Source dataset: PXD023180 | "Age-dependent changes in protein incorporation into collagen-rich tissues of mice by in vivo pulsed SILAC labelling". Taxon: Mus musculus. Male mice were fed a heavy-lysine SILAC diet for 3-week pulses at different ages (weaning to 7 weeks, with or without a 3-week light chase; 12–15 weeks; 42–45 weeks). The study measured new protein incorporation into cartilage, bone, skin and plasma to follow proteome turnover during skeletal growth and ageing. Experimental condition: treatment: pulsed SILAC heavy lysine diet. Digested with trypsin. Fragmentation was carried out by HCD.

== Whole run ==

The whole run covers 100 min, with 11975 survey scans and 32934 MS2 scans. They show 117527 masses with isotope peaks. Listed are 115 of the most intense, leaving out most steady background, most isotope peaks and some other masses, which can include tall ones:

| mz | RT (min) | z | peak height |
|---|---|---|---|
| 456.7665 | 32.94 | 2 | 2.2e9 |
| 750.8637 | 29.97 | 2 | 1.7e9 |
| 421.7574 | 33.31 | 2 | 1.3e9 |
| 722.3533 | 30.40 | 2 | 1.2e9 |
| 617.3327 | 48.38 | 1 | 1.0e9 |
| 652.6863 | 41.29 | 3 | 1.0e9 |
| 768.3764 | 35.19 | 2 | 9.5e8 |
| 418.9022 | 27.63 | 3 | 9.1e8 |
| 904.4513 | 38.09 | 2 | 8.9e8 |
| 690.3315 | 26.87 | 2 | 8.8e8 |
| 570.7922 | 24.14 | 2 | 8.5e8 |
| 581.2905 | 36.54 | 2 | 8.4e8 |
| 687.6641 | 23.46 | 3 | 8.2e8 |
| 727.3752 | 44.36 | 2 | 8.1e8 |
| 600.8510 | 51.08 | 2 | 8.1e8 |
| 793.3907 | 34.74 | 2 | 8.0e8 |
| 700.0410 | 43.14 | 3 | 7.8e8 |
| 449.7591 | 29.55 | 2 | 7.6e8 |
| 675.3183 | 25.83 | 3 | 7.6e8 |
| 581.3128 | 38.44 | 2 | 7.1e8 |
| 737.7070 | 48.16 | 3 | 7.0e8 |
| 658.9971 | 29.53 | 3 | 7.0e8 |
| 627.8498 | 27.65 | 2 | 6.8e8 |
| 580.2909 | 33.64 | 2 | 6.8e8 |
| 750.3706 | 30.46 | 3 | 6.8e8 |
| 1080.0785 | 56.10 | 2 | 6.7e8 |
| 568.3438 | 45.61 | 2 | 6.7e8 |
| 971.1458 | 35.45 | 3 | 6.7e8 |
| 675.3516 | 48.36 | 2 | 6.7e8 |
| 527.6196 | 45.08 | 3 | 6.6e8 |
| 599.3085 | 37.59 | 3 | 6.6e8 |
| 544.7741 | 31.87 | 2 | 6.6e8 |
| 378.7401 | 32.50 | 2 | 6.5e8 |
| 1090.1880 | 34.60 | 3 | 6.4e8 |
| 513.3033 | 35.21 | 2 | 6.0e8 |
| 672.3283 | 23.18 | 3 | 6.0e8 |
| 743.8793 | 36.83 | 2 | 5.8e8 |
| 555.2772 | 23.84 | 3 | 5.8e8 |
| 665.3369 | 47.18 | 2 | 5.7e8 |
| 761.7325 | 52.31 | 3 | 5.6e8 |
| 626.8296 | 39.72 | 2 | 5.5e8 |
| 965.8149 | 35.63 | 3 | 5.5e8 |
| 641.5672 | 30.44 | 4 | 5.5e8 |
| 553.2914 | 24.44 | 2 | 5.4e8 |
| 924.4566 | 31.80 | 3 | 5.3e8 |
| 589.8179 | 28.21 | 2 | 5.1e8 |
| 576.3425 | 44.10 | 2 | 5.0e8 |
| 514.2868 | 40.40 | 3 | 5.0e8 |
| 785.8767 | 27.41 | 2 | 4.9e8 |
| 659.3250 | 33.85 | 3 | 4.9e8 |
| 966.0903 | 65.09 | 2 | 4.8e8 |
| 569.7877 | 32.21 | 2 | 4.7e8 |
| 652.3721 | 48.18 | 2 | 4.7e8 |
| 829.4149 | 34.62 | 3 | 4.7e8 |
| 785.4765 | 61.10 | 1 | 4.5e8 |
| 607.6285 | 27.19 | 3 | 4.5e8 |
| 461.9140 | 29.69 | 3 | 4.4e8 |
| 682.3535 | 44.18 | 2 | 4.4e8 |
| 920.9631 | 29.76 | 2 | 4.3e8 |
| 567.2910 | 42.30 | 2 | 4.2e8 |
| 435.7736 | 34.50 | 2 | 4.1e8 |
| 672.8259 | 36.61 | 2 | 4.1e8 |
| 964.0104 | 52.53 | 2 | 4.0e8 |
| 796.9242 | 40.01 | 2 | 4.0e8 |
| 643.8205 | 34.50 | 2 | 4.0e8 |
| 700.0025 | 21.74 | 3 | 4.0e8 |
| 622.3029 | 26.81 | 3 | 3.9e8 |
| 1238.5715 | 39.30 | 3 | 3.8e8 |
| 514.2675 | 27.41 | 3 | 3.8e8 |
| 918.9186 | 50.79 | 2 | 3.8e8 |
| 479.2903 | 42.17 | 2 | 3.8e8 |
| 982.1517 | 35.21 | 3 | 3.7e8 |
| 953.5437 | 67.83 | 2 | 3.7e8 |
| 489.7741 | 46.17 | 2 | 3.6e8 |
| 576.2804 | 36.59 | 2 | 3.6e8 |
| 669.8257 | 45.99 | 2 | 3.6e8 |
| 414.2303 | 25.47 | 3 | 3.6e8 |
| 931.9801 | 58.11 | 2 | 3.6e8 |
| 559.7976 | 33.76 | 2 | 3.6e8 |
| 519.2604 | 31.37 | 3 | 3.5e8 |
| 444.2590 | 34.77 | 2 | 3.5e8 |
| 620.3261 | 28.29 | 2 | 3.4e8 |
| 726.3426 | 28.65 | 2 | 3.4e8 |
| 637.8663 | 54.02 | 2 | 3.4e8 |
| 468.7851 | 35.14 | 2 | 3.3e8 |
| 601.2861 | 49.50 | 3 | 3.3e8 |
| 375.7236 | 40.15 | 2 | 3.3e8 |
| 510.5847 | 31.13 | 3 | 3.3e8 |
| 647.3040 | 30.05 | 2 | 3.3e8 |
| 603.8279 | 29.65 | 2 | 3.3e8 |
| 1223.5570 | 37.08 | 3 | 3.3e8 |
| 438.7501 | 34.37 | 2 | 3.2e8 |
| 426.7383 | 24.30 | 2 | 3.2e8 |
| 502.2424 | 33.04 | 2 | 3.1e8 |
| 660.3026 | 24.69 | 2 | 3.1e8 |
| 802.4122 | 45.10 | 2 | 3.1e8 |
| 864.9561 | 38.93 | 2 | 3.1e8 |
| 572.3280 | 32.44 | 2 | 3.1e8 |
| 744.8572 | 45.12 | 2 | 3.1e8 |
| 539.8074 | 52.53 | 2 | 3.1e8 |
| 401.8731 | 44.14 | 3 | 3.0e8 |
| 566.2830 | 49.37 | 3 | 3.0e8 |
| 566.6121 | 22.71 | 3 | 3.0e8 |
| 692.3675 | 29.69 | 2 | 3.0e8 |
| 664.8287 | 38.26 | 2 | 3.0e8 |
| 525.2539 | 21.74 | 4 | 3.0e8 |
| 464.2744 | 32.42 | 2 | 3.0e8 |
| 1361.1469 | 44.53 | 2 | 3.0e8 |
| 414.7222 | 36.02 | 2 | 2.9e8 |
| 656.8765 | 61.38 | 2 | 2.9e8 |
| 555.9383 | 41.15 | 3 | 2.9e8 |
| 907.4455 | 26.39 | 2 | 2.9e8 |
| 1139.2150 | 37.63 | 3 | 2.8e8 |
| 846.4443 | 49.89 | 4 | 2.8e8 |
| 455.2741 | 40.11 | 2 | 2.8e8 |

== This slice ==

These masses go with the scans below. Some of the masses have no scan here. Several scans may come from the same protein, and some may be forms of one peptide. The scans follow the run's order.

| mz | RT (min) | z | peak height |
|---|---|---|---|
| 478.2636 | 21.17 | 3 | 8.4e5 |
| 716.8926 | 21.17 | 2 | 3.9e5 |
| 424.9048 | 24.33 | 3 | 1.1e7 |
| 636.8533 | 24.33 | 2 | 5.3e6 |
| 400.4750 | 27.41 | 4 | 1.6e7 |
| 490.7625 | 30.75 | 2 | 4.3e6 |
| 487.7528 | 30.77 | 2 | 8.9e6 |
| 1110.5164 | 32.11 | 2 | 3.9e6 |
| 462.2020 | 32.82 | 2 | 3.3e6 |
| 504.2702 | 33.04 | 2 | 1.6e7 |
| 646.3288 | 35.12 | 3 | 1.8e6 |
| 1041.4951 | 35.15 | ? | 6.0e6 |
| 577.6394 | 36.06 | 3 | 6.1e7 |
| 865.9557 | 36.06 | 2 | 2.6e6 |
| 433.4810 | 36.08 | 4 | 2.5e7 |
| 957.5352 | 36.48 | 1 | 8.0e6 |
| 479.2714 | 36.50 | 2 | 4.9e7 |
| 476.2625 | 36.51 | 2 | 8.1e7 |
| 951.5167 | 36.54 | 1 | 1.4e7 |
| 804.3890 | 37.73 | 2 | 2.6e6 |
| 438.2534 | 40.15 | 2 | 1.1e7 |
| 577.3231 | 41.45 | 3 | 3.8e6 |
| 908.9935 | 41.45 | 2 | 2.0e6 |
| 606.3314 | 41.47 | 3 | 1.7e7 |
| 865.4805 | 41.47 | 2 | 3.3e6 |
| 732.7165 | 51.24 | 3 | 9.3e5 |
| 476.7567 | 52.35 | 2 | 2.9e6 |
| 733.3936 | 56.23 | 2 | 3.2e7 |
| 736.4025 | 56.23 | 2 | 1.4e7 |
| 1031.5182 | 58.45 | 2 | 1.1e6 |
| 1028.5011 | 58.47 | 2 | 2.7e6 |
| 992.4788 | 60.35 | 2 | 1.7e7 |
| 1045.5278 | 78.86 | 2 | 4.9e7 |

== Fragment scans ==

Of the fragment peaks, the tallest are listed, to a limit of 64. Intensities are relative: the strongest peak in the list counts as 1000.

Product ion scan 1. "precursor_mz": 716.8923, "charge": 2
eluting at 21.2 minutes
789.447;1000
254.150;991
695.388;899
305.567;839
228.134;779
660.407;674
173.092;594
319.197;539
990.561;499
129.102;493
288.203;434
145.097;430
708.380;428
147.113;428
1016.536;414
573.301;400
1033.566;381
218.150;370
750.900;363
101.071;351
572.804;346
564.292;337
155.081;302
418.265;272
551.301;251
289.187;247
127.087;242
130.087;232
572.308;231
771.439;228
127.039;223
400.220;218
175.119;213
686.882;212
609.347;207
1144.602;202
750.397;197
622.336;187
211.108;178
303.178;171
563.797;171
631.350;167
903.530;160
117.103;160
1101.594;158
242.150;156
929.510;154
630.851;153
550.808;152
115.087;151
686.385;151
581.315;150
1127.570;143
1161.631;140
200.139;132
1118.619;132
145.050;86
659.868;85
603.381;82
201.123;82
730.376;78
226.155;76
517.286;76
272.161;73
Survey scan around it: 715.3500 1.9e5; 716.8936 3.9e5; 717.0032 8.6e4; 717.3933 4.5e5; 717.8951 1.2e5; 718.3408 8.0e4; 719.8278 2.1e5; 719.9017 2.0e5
Annotated peaks: {"y1": 147.113, "y2": 218.150, "y3": 319.197, "y4": 418.265, "y6": 603.381, "y7": 660.407, "y8": 789.447, "y10": 1033.566, "y10(2+)": 517.286, "y11": 1161.631, "y11(2+)": 581.315, "y12(2+)": 630.851, "b2": 173.092, "b3": 272.161, "b4": 400.220, "y1-18": 129.102, "y1-17": 130.087, "y2-18": 200.139, "y2-17": 201.123, "y8-18": 771.439, "y9-17": 929.510, "y10-17": 1016.536, "y11-17": 1144.602, "y11-18(2+)": 572.308, "y11-17(2+)": 572.804, "y12-17(2+)": 622.336, "b2-18": 155.081, "b3-18": 254.150, "a2": 145.097, "parent-17(2+)": 708.380, "int. VQ": 228.134, "imm Q": 101.071, "y11-17(2+) isotope": 573.301, "y12(2+) isotope": 631.350}
Peptide: ATVQSR(cit)EGGKVTAK
Estimated probability: 0.90
Not ruled out: none close

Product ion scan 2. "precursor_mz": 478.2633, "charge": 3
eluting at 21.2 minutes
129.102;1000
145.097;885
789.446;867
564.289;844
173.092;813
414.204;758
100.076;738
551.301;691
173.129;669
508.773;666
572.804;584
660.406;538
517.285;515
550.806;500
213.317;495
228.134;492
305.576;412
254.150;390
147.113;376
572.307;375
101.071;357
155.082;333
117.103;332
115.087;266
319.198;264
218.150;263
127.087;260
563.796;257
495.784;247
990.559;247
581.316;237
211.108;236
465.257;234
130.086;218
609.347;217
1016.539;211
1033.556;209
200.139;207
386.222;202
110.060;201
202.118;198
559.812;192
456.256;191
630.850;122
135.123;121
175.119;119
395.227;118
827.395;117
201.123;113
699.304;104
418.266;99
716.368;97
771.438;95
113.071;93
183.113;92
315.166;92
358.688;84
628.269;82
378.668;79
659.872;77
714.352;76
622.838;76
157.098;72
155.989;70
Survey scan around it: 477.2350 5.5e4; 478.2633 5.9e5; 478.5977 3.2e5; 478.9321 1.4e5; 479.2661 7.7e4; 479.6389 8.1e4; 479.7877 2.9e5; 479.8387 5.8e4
The same neutral mass as scan 1, at another charge and at about the same time. The peaks in common include that scan's y3, y4, y7, y8, y10, y10(2+), y11(2+) and y12(2+).
Annotated peaks: {"y1": 147.113, "y2": 218.150, "y3": 319.198, "y4": 418.266, "y7": 660.406, "y8": 789.446, "y8(2+)": 395.227, "y10": 1033.556, "y10(2+)": 517.285, "y11(2+)": 581.316, "y12(2+)": 630.850, "b2": 173.092, "y1-18": 129.102, "y1-17": 130.086, "y2-18": 200.139, "y2-17": 201.123, "y8-18": 771.438, "y8-18(2+)": 386.222, "y9-17(2+)": 465.257, "y10-17": 1016.539, "y10-17(2+)": 508.773, "y11-18(2+)": 572.307, "y11-17(2+)": 572.804, "b2-18": 155.082, "b3-18": 254.150, "a2": 145.097, "int. VQ": 228.134, "int. VQS": 315.166, "imm Q": 101.071}
Peptide: ATVQSR(cit)EGGKVTAK
Estimated probability: 0.90
Not ruled out: none close

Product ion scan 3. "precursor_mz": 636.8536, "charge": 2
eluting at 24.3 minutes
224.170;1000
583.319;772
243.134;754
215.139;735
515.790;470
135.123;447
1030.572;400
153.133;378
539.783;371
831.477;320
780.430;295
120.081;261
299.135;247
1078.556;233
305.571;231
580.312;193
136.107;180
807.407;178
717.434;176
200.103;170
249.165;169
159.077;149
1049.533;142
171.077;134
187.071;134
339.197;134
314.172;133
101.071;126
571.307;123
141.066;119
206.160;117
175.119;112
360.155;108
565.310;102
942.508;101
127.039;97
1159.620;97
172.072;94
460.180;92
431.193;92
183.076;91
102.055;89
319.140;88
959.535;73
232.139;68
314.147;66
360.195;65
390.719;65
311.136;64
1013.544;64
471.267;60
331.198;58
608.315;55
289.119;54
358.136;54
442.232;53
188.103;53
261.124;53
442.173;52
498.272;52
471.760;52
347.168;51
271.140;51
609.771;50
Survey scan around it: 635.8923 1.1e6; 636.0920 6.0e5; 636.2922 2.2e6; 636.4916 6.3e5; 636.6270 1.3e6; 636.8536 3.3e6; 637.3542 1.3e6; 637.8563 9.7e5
Annotated peaks: {"y1": 153.133, "y2": 224.170, "y3": 339.197, "y5": 583.319, "y6": 717.434, "y7": 831.477, "y8": 959.535, "y9": 1030.572, "y9(2+)": 515.790, "y10": 1159.620, "y10(2+)": 580.312, "b2": 243.134, "b3": 314.172, "b4": 442.232, "b9": 1049.533, "y1-18": 135.123, "y1-17": 136.107, "y2-18": 206.160, "y5-18": 565.310, "y8-17": 942.508, "y8-18(2+)": 471.267, "y8-17(2+)": 471.760, "y9-17": 1013.544, "y10-18(2+)": 571.307, "a2": 215.139, "int. DA-28": 159.077, "int. DA": 187.071, "int. AQ": 200.103, "int. NK(+6)": 249.165, "int. AQN": 314.147, "int. PFD": 360.155, "int. PFDA": 431.193, "imm Q": 101.071, "imm E": 102.055, "imm F": 120.081}
Peptide: IEAQNK(+6)PFDAK(+6)
Estimated probability: 0.99
Not ruled out: none close

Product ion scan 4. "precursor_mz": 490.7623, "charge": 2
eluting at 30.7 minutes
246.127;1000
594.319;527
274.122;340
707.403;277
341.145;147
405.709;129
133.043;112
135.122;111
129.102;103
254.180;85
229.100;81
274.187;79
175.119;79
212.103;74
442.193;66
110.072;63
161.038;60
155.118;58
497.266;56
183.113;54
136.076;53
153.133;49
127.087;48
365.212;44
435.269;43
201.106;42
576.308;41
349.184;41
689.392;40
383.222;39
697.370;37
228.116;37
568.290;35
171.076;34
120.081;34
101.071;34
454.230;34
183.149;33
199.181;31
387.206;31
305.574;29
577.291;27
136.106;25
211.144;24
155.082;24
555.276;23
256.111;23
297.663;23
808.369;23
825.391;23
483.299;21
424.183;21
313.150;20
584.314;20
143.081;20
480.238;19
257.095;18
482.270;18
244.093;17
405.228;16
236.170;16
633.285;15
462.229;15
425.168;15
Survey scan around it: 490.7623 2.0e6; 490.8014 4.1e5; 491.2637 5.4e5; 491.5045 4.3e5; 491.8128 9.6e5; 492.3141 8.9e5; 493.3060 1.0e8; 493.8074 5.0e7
Annotated peaks: {"y1": 153.133, "y2": 254.180, "y3": 383.222, "y4": 497.266, "y5": 594.319, "y5(2+)": 297.663, "y6": 707.403, "b2": 274.122, "b3": 387.206, "y1-18": 135.122, "y1-17": 136.106, "y2-18": 236.170, "y3-18": 365.212, "y4-17": 480.238, "y5-18": 576.308, "y5-17": 577.291, "y6-18": 689.392, "b2-18": 256.111, "a1": 133.043, "a2": 246.127, "int. IP-28": 183.149, "int. IP": 211.144, "int. PN": 212.103, "int. NE": 244.093, "int. PNE": 341.145, "int. PNET": 442.193, "int. IPNE": 454.230}
Peptide: C(cam)IIPNETK(+6)
Estimated probability: 0.50
Not ruled out: C(cam)LIPNETK(+6) (0.50)

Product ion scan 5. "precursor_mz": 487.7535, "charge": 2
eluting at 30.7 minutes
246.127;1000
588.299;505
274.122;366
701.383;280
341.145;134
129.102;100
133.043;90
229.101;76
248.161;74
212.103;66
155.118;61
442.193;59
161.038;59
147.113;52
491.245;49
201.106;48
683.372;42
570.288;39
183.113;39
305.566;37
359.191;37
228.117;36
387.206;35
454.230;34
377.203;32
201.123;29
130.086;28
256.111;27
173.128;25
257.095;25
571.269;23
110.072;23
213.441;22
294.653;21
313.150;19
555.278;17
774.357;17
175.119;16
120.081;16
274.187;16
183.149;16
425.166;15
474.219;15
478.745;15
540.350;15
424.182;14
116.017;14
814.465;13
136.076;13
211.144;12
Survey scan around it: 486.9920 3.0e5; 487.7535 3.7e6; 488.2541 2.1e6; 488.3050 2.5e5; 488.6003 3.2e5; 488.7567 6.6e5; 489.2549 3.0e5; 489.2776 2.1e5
Annotated peaks: {"y1": 147.113, "y2": 248.161, "y3": 377.203, "y4": 491.245, "y4(2+)": 246.127, "y5": 588.299, "y5(2+)": 294.653, "y6": 701.383, "y7": 814.465, "b2": 274.122, "b3": 387.206, "y1-18": 129.102, "y1-17": 130.086, "y3-18": 359.191, "y4-17": 474.219, "y5-18": 570.288, "y5-17": 571.269, "y6-18": 683.372, "b2-18": 256.111, "a1": 133.043, "parent-18(2+)": 478.745, "int. IP-28": 183.149, "int. IP": 211.144, "int. PN": 212.103, "int. PNE": 341.145, "int. PNET": 442.193, "int. IPNE": 454.230}
Peptide: C(cam)IIPNETK
Estimated probability: 0.50
Not ruled out: C(cam)LIPNETK (0.50)

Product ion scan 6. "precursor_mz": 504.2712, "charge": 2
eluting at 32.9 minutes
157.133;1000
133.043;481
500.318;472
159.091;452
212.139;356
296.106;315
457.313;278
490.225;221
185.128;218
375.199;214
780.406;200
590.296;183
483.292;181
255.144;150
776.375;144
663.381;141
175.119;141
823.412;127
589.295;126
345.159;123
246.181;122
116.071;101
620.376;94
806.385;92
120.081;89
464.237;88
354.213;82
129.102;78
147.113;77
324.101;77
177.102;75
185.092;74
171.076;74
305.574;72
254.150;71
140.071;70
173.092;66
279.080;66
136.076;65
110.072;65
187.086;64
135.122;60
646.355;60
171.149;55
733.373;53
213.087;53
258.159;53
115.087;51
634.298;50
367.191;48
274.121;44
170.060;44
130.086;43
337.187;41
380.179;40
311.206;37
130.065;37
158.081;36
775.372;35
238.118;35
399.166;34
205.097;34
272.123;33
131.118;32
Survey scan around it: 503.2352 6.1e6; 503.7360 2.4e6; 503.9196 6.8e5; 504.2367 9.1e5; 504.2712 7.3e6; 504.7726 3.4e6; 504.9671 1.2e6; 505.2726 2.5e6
Annotated peaks: {"y1": 147.113, "y2": 246.181, "y4": 500.318, "y5": 663.381, "y6": 823.412, "b2": 185.128, "b3": 345.159, "y1-18": 129.102, "y1-17": 130.086, "y4-17": 483.292, "y5-17": 646.355, "y6-17": 806.385, "a2": 157.133, "int. PR(cit)V": 354.213, "imm C(cam)": 133.043, "imm Y": 136.076}
Peptide: ALC(cam)YPR(cit)VK
Estimated probability: 0.90
Not ruled out: none close

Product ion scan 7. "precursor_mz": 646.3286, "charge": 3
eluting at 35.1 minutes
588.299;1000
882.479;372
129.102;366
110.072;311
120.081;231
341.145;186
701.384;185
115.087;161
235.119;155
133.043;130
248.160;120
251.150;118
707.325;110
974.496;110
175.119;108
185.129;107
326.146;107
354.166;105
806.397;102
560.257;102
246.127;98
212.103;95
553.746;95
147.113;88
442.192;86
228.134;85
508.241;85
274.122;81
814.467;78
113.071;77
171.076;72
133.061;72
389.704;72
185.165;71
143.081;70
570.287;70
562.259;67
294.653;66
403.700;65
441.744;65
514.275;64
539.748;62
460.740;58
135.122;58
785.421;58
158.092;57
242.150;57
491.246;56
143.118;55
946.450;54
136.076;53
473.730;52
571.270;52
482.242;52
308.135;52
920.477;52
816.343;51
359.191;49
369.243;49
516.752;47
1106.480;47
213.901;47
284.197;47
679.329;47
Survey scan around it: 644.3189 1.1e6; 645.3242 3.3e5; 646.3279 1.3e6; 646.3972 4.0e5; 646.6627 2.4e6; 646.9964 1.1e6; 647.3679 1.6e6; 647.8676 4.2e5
Annotated peaks: {"y1": 147.113, "y2": 248.160, "y4": 491.246, "y4(2+)": 246.127, "y5": 588.299, "y5(2+)": 294.653, "y6": 701.384, "y7": 814.467, "y8": 974.496, "b3": 326.146, "b4(2+)": 212.103, "b5": 560.257, "b6": 707.325, "b6(2+)": 354.166, "b7": 806.397, "b7(2+)": 403.700, "y1-18": 129.102, "y3-18": 359.191, "y5-18": 570.287, "y5-17": 571.270, "b2-18": 171.076, "b3-18": 308.135, "a6": 679.329, "int. HP": 235.119, "int. C(cam)I": 274.122, "int. PNE": 341.145, "int. PNET": 442.192, "imm H": 110.072, "imm F": 120.081, "imm C(cam)": 133.043}
Peptide: STHPHFVRC(cam)IIPNETK isolated at M+1
Estimated probability: 0.45
Not ruled out: STHPHFVRC(cam)LIPNETK isolated at M+1 (0.45)

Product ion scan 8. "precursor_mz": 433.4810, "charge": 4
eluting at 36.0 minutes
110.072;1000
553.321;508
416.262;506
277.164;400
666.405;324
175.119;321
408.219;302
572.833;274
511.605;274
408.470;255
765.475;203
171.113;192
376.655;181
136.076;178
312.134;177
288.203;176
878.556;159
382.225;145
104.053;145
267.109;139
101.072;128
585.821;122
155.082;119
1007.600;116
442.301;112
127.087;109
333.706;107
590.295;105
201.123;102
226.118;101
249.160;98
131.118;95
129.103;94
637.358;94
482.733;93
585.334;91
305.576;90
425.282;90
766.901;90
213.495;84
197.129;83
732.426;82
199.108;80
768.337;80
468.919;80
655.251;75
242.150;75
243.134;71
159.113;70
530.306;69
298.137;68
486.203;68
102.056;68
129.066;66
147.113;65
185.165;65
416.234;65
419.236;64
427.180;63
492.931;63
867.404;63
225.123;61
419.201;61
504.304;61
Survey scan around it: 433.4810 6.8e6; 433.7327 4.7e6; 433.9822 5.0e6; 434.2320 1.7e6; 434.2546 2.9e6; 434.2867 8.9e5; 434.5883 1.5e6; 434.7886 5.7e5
Annotated peaks: {"y1": 175.119, "y2": 288.203, "y3": 416.262, "y4": 553.321, "y4(2+)": 277.164, "y5": 666.405, "y5(2+)": 333.706, "y6": 765.475, "y7": 878.556, "y8": 1007.600, "y8(2+)": 504.304, "y9(2+)": 572.833, "y9(3+)": 382.225, "y10(2+)": 637.358, "y11(3+)": 468.919, "y13(2+)": 766.901, "y13(3+)": 511.605, "y14(4+)": 408.219, "b2": 199.108, "b8(2+)": 427.180, "a2": 171.113, "int. PG-28": 127.087, "int. GA": 129.066, "int. PG": 155.082, "int. EL-18": 225.123, "int. PGA": 226.118, "int. QL": 242.150, "int. EL": 243.134, "int. EH": 267.109, "int. PGAME": 486.203, "imm Q": 101.072, "imm E": 102.056, "imm M": 104.053, "imm H": 110.072, "y14(4+) isotope": 408.470}
Peptide: TPGAMEHELVLHQLR
Estimated probability: 0.99
Not ruled out: none close

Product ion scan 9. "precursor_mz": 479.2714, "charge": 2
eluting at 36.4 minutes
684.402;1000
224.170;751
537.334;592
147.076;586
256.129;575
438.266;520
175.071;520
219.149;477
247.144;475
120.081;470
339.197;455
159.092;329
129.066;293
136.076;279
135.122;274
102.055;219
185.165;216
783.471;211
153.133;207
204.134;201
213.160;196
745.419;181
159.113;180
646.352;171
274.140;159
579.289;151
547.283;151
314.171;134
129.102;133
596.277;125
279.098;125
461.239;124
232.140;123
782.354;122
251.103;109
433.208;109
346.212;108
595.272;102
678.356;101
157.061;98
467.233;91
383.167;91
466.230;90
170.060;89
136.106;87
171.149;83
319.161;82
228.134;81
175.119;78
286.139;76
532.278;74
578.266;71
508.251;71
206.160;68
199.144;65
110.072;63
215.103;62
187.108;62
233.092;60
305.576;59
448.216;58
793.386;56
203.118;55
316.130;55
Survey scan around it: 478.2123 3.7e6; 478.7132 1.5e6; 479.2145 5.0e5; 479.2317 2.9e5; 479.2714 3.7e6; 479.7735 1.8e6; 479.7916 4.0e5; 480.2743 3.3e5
Annotated peaks: {"y1": 153.133, "y2": 224.170, "y3": 339.197, "y4": 438.266, "y5": 537.334, "y6": 684.402, "y7": 783.471, "b2": 175.071, "b3": 274.140, "y1-18": 135.122, "y1-17": 136.106, "y2-18": 206.160, "b2-18": 157.061, "b3-18": 256.129, "a2": 147.076, "int. SV-28": 159.113, "int. VV-28": 171.149, "int. SV": 187.108, "int. VV": 199.144, "int. VD": 215.103, "int. VF-28": 219.149, "int. VF": 247.144, "int. VDA": 286.139, "int. VVD": 314.171, "int. VFV": 346.212, "int. FVVD": 461.239, "imm F": 120.081}
Peptide: SSVFVVDAK(+6)
Estimated probability: 0.99
Not ruled out: none close

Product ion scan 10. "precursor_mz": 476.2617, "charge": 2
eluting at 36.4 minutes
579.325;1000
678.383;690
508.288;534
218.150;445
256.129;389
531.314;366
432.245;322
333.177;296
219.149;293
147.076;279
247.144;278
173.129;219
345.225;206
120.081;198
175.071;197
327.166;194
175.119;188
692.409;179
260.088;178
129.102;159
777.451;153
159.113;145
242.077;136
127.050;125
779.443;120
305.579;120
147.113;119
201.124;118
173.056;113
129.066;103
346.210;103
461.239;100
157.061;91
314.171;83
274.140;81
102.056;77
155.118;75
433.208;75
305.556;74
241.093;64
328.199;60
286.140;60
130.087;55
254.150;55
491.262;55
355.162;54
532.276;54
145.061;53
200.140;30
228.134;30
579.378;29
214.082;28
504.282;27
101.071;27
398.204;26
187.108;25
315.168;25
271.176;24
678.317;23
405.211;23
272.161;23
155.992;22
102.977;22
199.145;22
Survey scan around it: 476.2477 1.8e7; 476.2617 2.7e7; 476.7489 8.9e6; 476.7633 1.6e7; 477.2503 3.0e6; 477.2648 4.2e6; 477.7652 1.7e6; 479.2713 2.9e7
Against scan 9, this peptide measures about 6.02 Da lighter. Shared peaks include scan 9's b2 and b3. Shifted by that mass: that scan's y1 to 147.113, y2 to 218.150, y3 to 333.177, y4 to 432.245, y5 to 531.314.
Annotated peaks: {"y1": 147.113, "y2": 218.150, "y3": 333.177, "y4": 432.245, "y5": 531.314, "y6": 678.383, "y7": 777.451, "b2": 175.071, "b3": 274.140, "y1-18": 129.102, "y1-17": 130.087, "y2-18": 200.140, "y2-17": 201.124, "y3-18": 315.168, "b2-18": 157.061, "b3-18": 256.129, "a2": 147.076, "int. SV-28": 159.113, "int. SV": 187.108, "int. VV": 199.145, "int. VF-28": 219.149, "int. VF": 247.144, "int. VDA": 286.140, "int. VVD": 314.171, "int. VFV": 346.210, "int. FVVD": 461.239, "imm F": 120.081}
Peptide: SSVFVVDAK
Estimated probability: 0.99
Not ruled out: none close
Probable co-eluting peptide: GDSLAYGLR/2 at m/z 476.25, with b2 173.056, y1 175.119, b3 260.088, y3 345.225, y4 508.288, y5 579.325, y6 692.409, y7 779.443

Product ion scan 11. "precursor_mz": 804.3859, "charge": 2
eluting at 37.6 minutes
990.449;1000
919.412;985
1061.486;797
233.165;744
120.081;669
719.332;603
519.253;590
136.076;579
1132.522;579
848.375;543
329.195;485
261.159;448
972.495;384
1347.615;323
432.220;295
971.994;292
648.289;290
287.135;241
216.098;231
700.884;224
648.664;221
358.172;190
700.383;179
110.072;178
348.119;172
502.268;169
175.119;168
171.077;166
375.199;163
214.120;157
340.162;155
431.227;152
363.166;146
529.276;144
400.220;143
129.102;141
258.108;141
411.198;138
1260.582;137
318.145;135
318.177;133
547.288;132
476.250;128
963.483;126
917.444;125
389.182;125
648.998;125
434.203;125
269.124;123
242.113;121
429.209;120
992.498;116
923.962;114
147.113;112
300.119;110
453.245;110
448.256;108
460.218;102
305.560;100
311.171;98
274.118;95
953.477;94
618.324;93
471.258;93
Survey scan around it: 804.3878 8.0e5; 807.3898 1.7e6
Annotated peaks: {"y1": 147.113, "y4": 318.177, "y5": 375.199, "y6": 432.220, "y7": 519.253, "y8": 648.289, "y9": 719.332, "y10": 848.375, "y11": 919.412, "y12": 990.449, "y13": 1061.486, "y14": 1132.522, "y16": 1260.582, "b2": 261.159, "b5": 476.250, "b6": 547.288, "b7": 618.324, "b16": 1347.615, "y1-18": 129.102, "y5-17": 358.172, "b6-18": 529.276, "a2": 233.165, "a5": 448.256, "int. AAA": 214.120, "int. SGA": 216.098, "int. SGAA": 287.135, "int. FSGA": 363.166, "imm F": 120.081}
Peptide: LFSGAAAAAEAESGGGGGK
Estimated probability: 0.99
Not ruled out: none close

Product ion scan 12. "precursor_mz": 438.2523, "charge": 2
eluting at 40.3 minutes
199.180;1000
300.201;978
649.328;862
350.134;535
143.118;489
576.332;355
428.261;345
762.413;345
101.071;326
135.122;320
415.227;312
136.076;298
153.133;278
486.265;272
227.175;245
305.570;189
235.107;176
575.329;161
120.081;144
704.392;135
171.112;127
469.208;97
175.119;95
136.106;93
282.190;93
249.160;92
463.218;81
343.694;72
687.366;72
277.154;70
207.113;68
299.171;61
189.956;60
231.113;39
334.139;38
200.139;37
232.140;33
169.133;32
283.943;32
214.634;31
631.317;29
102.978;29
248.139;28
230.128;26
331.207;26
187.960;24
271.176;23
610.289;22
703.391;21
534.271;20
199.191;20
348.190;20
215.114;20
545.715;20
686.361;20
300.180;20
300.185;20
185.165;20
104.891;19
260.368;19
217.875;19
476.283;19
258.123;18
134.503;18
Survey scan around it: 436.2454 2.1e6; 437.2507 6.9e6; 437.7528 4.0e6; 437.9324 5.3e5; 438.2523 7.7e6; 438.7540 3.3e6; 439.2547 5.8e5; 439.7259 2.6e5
Annotated peaks: {"y1": 153.133, "y2": 300.201, "y3": 415.227, "y4": 486.265, "y5": 649.328, "y6": 762.413, "b2": 227.175, "y1-18": 135.122, "y1-17": 136.106, "y2-18": 282.190, "y5-18": 631.317, "a2": 199.180, "int. YA-28": 207.113, "int. YA": 235.107, "int. LY-28": 249.160, "int. LY": 277.154, "int. ADF": 334.139, "int. LYA": 348.190, "int. YAD": 350.134, "int. LYAD": 463.218, "imm F": 120.081, "imm Y": 136.076}
Peptide: ILYADFK(+6)
Estimated probability: 0.99
Not ruled out: none close

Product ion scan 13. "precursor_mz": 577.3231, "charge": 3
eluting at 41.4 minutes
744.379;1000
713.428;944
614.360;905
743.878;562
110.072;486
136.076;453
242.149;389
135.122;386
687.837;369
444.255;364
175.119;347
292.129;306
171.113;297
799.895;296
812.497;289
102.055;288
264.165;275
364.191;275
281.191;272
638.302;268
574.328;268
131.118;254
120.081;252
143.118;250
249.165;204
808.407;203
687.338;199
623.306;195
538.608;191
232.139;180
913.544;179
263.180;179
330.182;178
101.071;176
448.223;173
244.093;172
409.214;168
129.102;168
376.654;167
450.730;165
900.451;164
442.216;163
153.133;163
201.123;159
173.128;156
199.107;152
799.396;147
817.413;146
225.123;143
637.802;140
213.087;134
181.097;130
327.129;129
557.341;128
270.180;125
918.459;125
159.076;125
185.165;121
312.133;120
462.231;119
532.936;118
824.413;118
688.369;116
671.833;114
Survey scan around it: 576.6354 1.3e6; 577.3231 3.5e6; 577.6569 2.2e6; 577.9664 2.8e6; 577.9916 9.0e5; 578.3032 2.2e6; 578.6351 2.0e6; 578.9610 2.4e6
Annotated peaks: {"y1": 153.133, "y2": 281.191, "y3": 444.255, "y4": 557.341, "y5": 614.360, "y6": 713.428, "y7": 812.497, "y8": 913.544, "b2": 249.165, "b3": 364.191, "b5": 574.328, "b6": 688.369, "b7": 817.413, "b7(2+)": 409.214, "b8": 918.459, "y1-18": 135.122, "y2-18": 263.180, "y2-17": 264.165, "b2-17": 232.139, "b7-18": 799.396, "b8-18": 900.451, "b8-18(2+)": 450.730, "int. VGL": 270.180, "int. GLYQ": 462.231, "imm Q": 101.071, "imm E": 102.055, "imm Y": 136.076}
Peptide: NK(+6)DPLNETVVGLYQK(+6)
Estimated probability: 0.99
Not ruled out: none close

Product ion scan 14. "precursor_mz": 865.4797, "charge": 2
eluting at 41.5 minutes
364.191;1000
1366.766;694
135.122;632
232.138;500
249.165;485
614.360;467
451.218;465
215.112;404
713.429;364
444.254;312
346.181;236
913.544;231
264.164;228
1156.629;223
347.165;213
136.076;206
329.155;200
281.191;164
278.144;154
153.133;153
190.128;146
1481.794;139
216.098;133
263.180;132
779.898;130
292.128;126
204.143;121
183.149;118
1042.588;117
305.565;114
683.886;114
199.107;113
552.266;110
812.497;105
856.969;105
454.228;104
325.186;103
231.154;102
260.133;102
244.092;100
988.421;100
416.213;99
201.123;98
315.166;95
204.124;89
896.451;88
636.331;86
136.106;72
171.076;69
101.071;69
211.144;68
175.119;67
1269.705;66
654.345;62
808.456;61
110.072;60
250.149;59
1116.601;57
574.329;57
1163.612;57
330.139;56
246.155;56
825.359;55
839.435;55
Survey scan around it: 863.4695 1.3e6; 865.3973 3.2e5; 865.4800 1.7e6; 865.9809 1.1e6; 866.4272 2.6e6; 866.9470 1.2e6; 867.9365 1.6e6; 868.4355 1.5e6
Same neutral mass as scan 13, at another charge and at about the same time. Shared peaks include that scan's b5, y1, y2, y3, y5, y6, y7 and y8.
Annotated peaks: {"y1": 153.133, "y2": 281.191, "y3": 444.254, "y5": 614.360, "y6": 713.429, "y7": 812.497, "y8": 913.544, "y9": 1042.588, "y10": 1156.629, "y11": 1269.705, "y12": 1366.766, "y12(2+)": 683.886, "y13": 1481.794, "y14(2+)": 808.456, "b2": 249.165, "b3": 364.191, "b5": 574.329, "b10": 1116.601, "y1-18": 135.122, "y1-17": 136.106, "y2-18": 263.180, "y2-17": 264.164, "b2-18": 231.154, "b2-17": 232.138, "b3-18": 346.181, "b3-17": 347.165, "b8-17(2+)": 451.218, "parent-17(2+)": 856.969, "int. PL-28": 183.149, "int. TV": 201.123, "int. PL": 211.144, "int. NE-28": 216.098, "int. NE": 244.092, "int. K(+6)D": 250.149, "int. YQ": 292.128, "int. PLN": 325.186, "int. PLNE": 454.228, "int. PLNETV": 654.345, "imm Q": 101.071, "imm Y": 136.076}
Peptide: NK(+6)DPLNETVVGLYQK(+6)
Estimated probability: 0.99
Not ruled out: none close

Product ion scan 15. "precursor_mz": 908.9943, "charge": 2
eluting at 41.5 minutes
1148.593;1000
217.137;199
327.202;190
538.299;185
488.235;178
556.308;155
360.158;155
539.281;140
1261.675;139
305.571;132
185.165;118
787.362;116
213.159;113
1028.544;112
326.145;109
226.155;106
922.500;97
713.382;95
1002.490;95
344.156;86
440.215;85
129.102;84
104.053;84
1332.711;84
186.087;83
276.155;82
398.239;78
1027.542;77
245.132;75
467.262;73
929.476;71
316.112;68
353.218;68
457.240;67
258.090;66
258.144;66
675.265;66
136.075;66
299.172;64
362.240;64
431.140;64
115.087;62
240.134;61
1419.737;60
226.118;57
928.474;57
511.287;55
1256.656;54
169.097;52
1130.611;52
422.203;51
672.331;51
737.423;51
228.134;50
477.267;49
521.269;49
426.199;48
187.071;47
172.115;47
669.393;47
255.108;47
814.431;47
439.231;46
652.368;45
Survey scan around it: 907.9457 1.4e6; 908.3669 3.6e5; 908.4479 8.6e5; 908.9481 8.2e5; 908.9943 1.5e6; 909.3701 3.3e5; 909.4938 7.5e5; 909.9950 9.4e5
Annotated peaks: {"y3": 362.240, "y4": 477.267, "y6": 737.423, "y8": 922.500, "y10": 1148.593, "y11": 1261.675, "y12": 1332.711, "y13": 1419.737, "b2": 213.159, "b3": 327.202, "b4": 398.239, "b6": 556.308, "b7": 669.393, "y1-18": 129.102, "b5-18": 467.262, "b6-18": 538.299, "b6-17": 539.281, "b7-17": 652.368, "a2": 185.165, "int. NA": 186.087, "int. EG": 187.071, "int. LN": 228.134, "int. LNA": 299.172, "int. NASA": 344.156, "int. PEGQFI": 672.331}
Peptide: VLNASAIPEGQFIDSKK
Estimated probability: 0.99
Not ruled out: none close

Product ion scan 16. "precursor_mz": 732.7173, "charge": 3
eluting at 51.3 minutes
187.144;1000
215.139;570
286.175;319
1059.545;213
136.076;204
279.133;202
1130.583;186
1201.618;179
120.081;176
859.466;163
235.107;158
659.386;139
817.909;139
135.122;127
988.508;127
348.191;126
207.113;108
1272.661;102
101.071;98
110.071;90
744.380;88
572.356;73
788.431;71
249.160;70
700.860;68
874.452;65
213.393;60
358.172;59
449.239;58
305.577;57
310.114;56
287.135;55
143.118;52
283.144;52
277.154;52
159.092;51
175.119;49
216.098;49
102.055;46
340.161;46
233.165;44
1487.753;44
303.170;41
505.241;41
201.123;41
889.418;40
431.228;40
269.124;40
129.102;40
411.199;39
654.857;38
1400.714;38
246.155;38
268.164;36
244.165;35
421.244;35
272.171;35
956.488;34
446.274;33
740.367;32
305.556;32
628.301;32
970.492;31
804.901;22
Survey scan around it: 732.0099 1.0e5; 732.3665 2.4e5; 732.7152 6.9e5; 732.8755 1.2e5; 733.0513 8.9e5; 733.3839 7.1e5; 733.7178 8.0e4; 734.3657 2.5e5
Annotated peaks: {"y7": 572.356, "y8": 659.386, "y9": 788.431, "y10": 859.466, "y11": 988.508, "y12": 1059.545, "y13": 1130.583, "y14": 1201.618, "y15": 1272.661, "y17": 1400.714, "y17(2+)": 700.860, "y18": 1487.753, "y18(2+)": 744.380, "y19(2+)": 817.909, "y20(2+)": 874.452, "b2": 215.139, "b3": 286.175, "b4": 449.239, "y1-18": 135.122, "y11-18": 970.492, "b3-18": 268.164, "b4-18": 431.228, "a2": 187.144, "a4": 421.244, "int. AY-28": 207.113, "int. SGA": 216.098, "int. AY": 235.107, "int. YL-28": 249.160, "int. YL": 277.154, "int. SGAA": 287.135, "int. LAY": 348.191, "imm E": 102.055, "imm F": 120.081, "imm Y": 136.076}
Peptide: TLAYLFSGAAAAAEAESGGGGGK(+6)K(+6)
Estimated probability: 0.99
Not ruled out: none close

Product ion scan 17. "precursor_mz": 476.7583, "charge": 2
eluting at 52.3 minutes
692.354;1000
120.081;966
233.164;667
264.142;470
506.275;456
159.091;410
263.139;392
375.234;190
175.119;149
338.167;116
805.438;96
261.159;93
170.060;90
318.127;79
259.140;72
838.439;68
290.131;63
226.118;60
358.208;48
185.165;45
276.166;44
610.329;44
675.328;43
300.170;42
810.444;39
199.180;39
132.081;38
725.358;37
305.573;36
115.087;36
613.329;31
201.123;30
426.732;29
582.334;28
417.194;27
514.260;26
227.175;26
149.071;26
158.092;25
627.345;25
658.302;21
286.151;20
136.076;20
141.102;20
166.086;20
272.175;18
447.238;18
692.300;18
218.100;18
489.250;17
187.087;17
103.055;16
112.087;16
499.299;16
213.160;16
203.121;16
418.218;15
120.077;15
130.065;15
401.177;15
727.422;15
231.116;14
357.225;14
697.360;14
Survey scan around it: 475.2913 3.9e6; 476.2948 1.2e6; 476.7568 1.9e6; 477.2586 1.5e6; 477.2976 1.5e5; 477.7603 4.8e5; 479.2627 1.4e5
Annotated peaks: {"y1": 175.119, "y2": 276.166, "y3": 375.234, "y4": 506.275, "y5": 692.354, "y6": 805.438, "b2": 261.159, "b3": 447.238, "y1-17": 158.092, "y2-17": 259.140, "y3-18": 357.225, "y3-17": 358.208, "y4-17": 489.250, "y5-17": 675.328, "y5-17(2+)": 338.167, "a2": 233.164, "int. VT": 201.123, "int. MV-28": 203.121, "int. MV": 231.116, "int. LW-28": 272.175, "int. WM-28": 290.131, "int. LW": 300.170, "int. WM": 318.127, "int. WMV": 417.194, "imm R-17": 112.087, "imm F": 120.081, "imm W": 159.091}
Peptide: FLWMVTR
Estimated probability: 0.99
Not ruled out: none close

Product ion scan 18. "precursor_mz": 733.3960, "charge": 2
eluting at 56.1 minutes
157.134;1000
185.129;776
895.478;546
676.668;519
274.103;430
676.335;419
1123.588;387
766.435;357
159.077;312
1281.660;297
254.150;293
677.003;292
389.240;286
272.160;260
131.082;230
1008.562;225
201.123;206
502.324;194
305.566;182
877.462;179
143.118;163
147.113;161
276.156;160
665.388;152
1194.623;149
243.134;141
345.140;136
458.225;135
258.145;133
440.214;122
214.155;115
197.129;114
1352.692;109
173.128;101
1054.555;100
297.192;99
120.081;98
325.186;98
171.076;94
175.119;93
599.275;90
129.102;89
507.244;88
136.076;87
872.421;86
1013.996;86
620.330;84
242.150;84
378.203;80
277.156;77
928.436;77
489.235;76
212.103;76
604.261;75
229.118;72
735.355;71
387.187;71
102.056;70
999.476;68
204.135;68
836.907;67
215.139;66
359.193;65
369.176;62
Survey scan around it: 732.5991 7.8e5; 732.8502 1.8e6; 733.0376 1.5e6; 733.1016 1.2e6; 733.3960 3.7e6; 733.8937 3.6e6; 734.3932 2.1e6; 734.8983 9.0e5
Annotated peaks: {"y1": 147.113, "y2": 276.156, "y3": 389.240, "y4": 502.324, "y5": 665.388, "y6": 766.435, "y7": 895.478, "y8": 1008.562, "y9": 1123.588, "y10": 1194.623, "y11": 1281.660, "y12": 1352.692, "b2": 185.129, "b3": 272.160, "b5": 458.225, "y1-18": 129.102, "y2-18": 258.145, "y7-18": 877.462, "b3-18": 254.150, "b4-18": 325.186, "b5-18": 440.214, "a2": 157.134, "int. AS-28": 131.082, "int. AS": 159.077, "int. DI-28": 201.123, "int. IE-28": 215.139, "int. DI": 229.118, "int. IE": 243.134, "int. SAD": 274.103, "int. YL": 277.156, "int. ASAD": 345.140, "int. TYL": 378.203, "int. SADI": 387.187, "int. IETY": 507.244, "imm E": 102.056, "imm Y": 136.076}
Peptide: LASADIETYLLEK
Estimated probability: 0.99
Not ruled out: none close

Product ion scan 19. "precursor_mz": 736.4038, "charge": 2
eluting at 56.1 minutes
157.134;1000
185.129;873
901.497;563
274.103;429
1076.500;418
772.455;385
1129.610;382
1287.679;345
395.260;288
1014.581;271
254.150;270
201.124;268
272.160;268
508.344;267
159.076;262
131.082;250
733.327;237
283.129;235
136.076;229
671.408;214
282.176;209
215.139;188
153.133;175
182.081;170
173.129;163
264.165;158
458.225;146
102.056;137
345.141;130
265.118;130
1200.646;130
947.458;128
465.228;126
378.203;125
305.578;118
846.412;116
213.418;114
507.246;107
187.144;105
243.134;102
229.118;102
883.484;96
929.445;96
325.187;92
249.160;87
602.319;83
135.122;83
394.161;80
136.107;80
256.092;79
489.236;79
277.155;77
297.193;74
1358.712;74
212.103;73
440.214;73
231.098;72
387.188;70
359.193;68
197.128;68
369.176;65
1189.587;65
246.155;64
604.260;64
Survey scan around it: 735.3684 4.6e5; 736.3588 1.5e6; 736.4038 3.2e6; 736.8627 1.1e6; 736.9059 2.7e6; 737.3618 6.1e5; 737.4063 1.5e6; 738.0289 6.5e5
Against scan 18, this peptide measures about 6.02 Da heavier. The peaks in common include scan 18's b2, b3 and b5. Moved by the same mass: scan 18's y1 to 153.133, y2 to 282.176, y3 to 395.260, y4 to 508.344, y5 to 671.408.
Annotated peaks: {"y1": 153.133, "y2": 282.176, "y3": 395.260, "y4": 508.344, "y5": 671.408, "y6": 772.455, "y7": 901.497, "y8": 1014.581, "y9": 1129.610, "y10": 1200.646, "y11": 1287.679, "y12": 1358.712, "b2": 185.129, "b3": 272.160, "b5": 458.225, "y1-18": 135.122, "y1-17": 136.107, "y2-18": 264.165, "y7-18": 883.484, "b3-18": 254.150, "b4-18": 325.187, "b5-18": 440.214, "a2": 157.134, "int. AS-28": 131.082, "int. AS": 159.076, "int. DI-28": 201.124, "int. IE-28": 215.139, "int. DI": 229.118, "int. ET": 231.098, "int. IE": 243.134, "int. YL-28": 249.160, "int. SAD-18": 256.092, "int. TY": 265.118, "int. SAD": 274.103, "int. YL": 277.155, "int. ASAD": 345.141, "int. TYL": 378.203, "int. SADI": 387.188, "int. ETY": 394.161, "int. IETY": 507.246, "imm E": 102.056, "imm Y": 136.076}
Peptide: LASADIETYLLEK(+6)
Estimated probability: 0.99
Not ruled out: none close

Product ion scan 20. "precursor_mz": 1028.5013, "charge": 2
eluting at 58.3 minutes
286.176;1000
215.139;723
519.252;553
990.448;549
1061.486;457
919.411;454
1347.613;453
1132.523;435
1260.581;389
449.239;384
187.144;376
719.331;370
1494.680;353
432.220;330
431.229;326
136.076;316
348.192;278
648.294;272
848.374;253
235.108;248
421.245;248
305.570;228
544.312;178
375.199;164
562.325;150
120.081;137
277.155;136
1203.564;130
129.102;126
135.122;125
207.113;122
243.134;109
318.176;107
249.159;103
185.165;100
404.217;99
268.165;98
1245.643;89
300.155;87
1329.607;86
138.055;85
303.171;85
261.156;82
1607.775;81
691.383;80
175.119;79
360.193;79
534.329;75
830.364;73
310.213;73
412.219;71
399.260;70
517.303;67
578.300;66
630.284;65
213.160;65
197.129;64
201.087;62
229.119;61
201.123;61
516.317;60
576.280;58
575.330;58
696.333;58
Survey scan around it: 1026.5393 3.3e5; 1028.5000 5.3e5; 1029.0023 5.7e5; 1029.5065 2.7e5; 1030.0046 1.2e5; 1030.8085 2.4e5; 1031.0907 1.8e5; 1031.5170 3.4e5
Relative to scan 11, this peptide measures about 448.23 Da heavier. Recurring here: that scan's y8, y9, y10, y11, y12, y13, y14 and y16.
Annotated peaks: {"y3": 261.156, "y4": 318.176, "y5": 375.199, "y6": 432.220, "y7": 519.252, "y8": 648.294, "y9": 719.331, "y10": 848.374, "y11": 919.411, "y12": 990.448, "y13": 1061.486, "y14": 1132.523, "y15": 1203.564, "y16": 1260.581, "y17": 1347.613, "y18": 1494.680, "y19": 1607.775, "b2": 215.139, "b3": 286.176, "b4": 449.239, "b5": 562.325, "y1-18": 129.102, "y8-18": 630.284, "y10-18": 830.364, "y17-18": 1329.607, "b2-18": 197.129, "b3-18": 268.165, "b4-18": 431.229, "b5-18": 544.312, "b6-18": 691.383, "a2": 187.144, "a4": 421.245, "a5": 534.329, "int. AE": 201.087, "int. AY-28": 207.113, "int. AY": 235.108, "int. YL-28": 249.159, "int. YL": 277.155, "int. LAY": 348.192, "imm F": 120.081, "imm Y": 136.076}
Peptide: TLAYLFSGAAAAAEAESGGGGGK
Estimated probability: 0.99
Not ruled out: none close

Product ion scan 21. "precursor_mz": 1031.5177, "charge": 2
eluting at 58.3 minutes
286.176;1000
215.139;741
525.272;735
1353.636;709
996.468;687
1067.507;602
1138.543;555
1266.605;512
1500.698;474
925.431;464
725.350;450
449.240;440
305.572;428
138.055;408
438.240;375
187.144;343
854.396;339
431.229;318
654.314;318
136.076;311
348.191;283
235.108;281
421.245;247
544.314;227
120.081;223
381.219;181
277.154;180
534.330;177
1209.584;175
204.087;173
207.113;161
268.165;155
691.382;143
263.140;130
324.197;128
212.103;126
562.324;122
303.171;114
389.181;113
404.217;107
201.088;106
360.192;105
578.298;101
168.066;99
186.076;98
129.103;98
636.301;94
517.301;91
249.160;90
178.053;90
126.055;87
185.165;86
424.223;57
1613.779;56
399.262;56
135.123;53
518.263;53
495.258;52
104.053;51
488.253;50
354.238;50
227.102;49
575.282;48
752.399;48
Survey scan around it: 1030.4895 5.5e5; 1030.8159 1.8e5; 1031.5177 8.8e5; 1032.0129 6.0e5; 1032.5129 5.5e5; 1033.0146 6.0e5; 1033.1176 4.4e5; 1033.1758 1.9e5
Compared with scan 20, the neutral mass is about 6.03 Da heavier. Shared peaks include scan 20's b2, b3, b4 and b5. Shifted by that mass: scan 20's y7 to 525.272, y8 to 654.314, y9 to 725.350, y10 to 854.396, y11 to 925.431.
Annotated peaks: {"y4": 324.197, "y5": 381.219, "y6": 438.240, "y7": 525.272, "y8": 654.314, "y9": 725.350, "y10": 854.396, "y11": 925.431, "y12": 996.468, "y13": 1067.507, "y14": 1138.543, "y15": 1209.584, "y16": 1266.605, "y17": 1353.636, "y18": 1500.698, "y19": 1613.779, "b2": 215.139, "b3": 286.176, "b4": 449.240, "b5": 562.324, "y1-18": 135.123, "y8-18": 636.301, "b3-18": 268.165, "b4-18": 431.229, "b5-18": 544.314, "b6-18": 691.382, "a2": 187.144, "a4": 421.245, "a5": 534.330, "int. AE": 201.088, "int. AY-28": 207.113, "int. AY": 235.108, "int. YL-28": 249.160, "int. YL": 277.154, "int. LAY": 348.191, "int. YLF": 424.223, "int. AYLF": 495.258, "imm F": 120.081, "imm Y": 136.076}
Peptide: TLAYLFSGAAAAAEAESGGGGGK(+6)
Estimated probability: 0.99
Not ruled out: none close

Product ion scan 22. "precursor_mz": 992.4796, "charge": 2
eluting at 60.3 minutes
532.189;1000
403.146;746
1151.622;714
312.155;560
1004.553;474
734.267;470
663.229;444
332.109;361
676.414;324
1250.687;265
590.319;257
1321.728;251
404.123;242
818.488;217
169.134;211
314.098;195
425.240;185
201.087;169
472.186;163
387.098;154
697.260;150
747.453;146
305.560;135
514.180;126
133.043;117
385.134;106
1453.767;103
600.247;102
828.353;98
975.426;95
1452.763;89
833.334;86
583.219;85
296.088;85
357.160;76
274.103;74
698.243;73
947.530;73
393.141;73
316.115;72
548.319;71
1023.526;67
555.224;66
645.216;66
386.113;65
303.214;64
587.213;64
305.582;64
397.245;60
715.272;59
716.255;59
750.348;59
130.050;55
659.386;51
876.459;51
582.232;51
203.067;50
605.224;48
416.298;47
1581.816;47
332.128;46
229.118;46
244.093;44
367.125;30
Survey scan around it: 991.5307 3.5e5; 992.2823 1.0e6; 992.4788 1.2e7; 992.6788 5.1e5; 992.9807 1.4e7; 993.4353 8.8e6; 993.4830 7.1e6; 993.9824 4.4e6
Annotated peaks: {"y2": 303.214, "y3": 416.298, "y5": 676.414, "y6": 747.453, "y7": 818.488, "y8": 947.530, "y9": 1004.553, "y10": 1151.622, "y11": 1250.687, "y12": 1321.728, "y13": 1452.763, "y14": 1581.816, "b1": 130.050, "b3": 332.109, "b4": 403.146, "b5": 532.189, "b6": 663.229, "b7": 734.267, "b8": 833.334, "y5-17": 659.386, "b3-18": 314.098, "b4-18": 385.134, "b5-18": 514.180, "b6-18": 645.216, "b7-18": 716.255, "int. AE": 201.087, "int. SD": 203.067, "int. SDA": 274.103, "int. DAE": 316.115, "int. AEM": 332.128, "y13 isotope": 1453.767}
Peptide: (ac)-SSDAEMAVFGEAAPYLRK
Estimated probability: 0.99
Not ruled out: none close

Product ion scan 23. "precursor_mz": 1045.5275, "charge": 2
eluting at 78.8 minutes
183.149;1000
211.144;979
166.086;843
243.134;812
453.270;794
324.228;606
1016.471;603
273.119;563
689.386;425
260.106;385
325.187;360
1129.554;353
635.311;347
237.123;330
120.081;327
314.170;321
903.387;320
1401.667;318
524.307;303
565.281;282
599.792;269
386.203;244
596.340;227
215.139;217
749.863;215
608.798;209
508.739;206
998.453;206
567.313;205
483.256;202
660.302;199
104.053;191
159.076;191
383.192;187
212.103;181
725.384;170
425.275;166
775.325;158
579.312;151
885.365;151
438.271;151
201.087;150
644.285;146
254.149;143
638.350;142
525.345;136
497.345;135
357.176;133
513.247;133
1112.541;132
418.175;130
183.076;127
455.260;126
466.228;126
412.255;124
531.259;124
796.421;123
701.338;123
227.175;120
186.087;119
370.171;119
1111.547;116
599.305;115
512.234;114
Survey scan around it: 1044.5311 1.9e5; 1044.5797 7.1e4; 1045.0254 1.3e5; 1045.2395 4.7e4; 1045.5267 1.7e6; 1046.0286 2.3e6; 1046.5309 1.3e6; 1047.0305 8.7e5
Annotated peaks: {"y1": 166.086, "y2": 237.123, "y6": 689.386, "b2": 260.106, "b4": 418.175, "b5": 531.259, "b6": 660.302, "b7": 775.325, "b8": 903.387, "b9": 1016.471, "b10": 1129.554, "b13": 1401.667, "b5-18": 513.247, "b9-18": 998.453, "b10-18": 1111.547, "int. SAN": 273.119, "int. LEA": 314.170, "int. PLL": 324.228, "int. NPL": 325.187, "int. DQI": 357.176, "int. SANP": 370.171, "int. ISAN": 386.203, "int. NPLL": 438.271, "int. PLLE": 453.270, "int. PLLEA": 524.307, "imm M": 104.053, "imm F": 120.081, "b10-18 isotope": 1112.541}
Peptide: MQGTLEDQIISANPLLEAF
Estimated probability: 0.99
Not ruled out: none close

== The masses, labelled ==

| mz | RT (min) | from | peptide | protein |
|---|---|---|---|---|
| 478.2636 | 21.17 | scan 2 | ATVQSR(cit)EGGKVTAK | Myh1 (or a close relative) |
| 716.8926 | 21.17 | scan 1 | ATVQSR(cit)EGGKVTAK | Myh1 (or a close relative) |
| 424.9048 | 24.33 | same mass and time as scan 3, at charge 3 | IEAQNK(+6)PFDAK(+6) | Myh1 (or a close relative) |
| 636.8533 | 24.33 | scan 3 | IEAQNK(+6)PFDAK(+6) | Myh1 (or a close relative) |
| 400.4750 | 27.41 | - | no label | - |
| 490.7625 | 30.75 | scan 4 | C(cam)IIPNETK(+6) (I or L uncertain) | Myh1 (or a close relative) |
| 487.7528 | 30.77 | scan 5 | C(cam)IIPNETK (I or L uncertain) | Myh1 (or a close relative) |
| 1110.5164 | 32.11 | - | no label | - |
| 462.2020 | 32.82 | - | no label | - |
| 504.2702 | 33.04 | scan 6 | ALC(cam)YPR(cit)VK | Myh1 (or a close relative) |
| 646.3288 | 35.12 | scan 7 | STHPHFVRC(cam)IIPNETK isolated at M+1 (I or L uncertain) | Myh1 (or a close relative) |
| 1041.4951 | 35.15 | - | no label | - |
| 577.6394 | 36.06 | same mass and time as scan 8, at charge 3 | TPGAMEHELVLHQLR | Myh1 (or a close relative) |
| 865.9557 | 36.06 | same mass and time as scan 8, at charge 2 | TPGAMEHELVLHQLR | Myh1 (or a close relative) |
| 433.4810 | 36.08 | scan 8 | TPGAMEHELVLHQLR | Myh1 (or a close relative) |
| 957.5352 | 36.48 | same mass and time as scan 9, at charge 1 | SSVFVVDAK(+6) | Myh1 (or a close relative) |
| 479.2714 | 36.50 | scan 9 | SSVFVVDAK(+6) | Myh1 (or a close relative) |
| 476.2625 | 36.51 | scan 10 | SSVFVVDAK | Myh1 (or a close relative) |
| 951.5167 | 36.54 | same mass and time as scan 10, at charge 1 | SSVFVVDAK | Myh1 (or a close relative) |
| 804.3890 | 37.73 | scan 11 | LFSGAAAAAEAESGGGGGK | Myh1 |
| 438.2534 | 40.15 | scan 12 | ILYADFK(+6) | Myh1 (or a close relative) |
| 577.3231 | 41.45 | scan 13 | NK(+6)DPLNETVVGLYQK(+6) | Myh1 (or a close relative) |
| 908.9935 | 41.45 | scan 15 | VLNASAIPEGQFIDSKK | Myh1 (or a close relative) |
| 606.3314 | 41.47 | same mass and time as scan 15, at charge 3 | VLNASAIPEGQFIDSKK | Myh1 (or a close relative) |
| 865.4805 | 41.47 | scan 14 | NK(+6)DPLNETVVGLYQK(+6) | Myh1 (or a close relative) |
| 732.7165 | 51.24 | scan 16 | TLAYLFSGAAAAAEAESGGGGGK(+6)K(+6) | Myh1 |
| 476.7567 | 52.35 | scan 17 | FLWMVTR | Myh1 (or a close relative) |
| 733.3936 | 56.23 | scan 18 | LASADIETYLLEK | Myh1 (or a close relative) |
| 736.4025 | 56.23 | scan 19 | LASADIETYLLEK(+6) | Myh1 (or a close relative) |
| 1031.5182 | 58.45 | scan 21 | TLAYLFSGAAAAAEAESGGGGGK(+6) | Myh1 |
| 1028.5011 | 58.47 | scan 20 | TLAYLFSGAAAAAEAESGGGGGK | Myh1 |
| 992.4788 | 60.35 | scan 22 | (ac)-SSDAEMAVFGEAAPYLRK | Myh1 (or a close relative) |
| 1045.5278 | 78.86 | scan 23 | MQGTLEDQIISANPLLEAF | Myh1 (or a close relative) |

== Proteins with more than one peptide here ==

- Scans 1, 2, 3, 4, 5, 6, 7, 8, 9, 10, 11, 12, 13, 14, 15, 16, 17, 18, 19, 20, 21, 22 and 23: 17 peptides of Myosin-1 (Myh1, Q5SX40). These scans cover residues 2-19, 25-44, 50-63, 215-233, 261-273, 401-408, 439-445, 600-614, 619-642, 671-701, 720-726 and 731-747 of its 1942 residues. 14 of the peptides could also come from a close relative.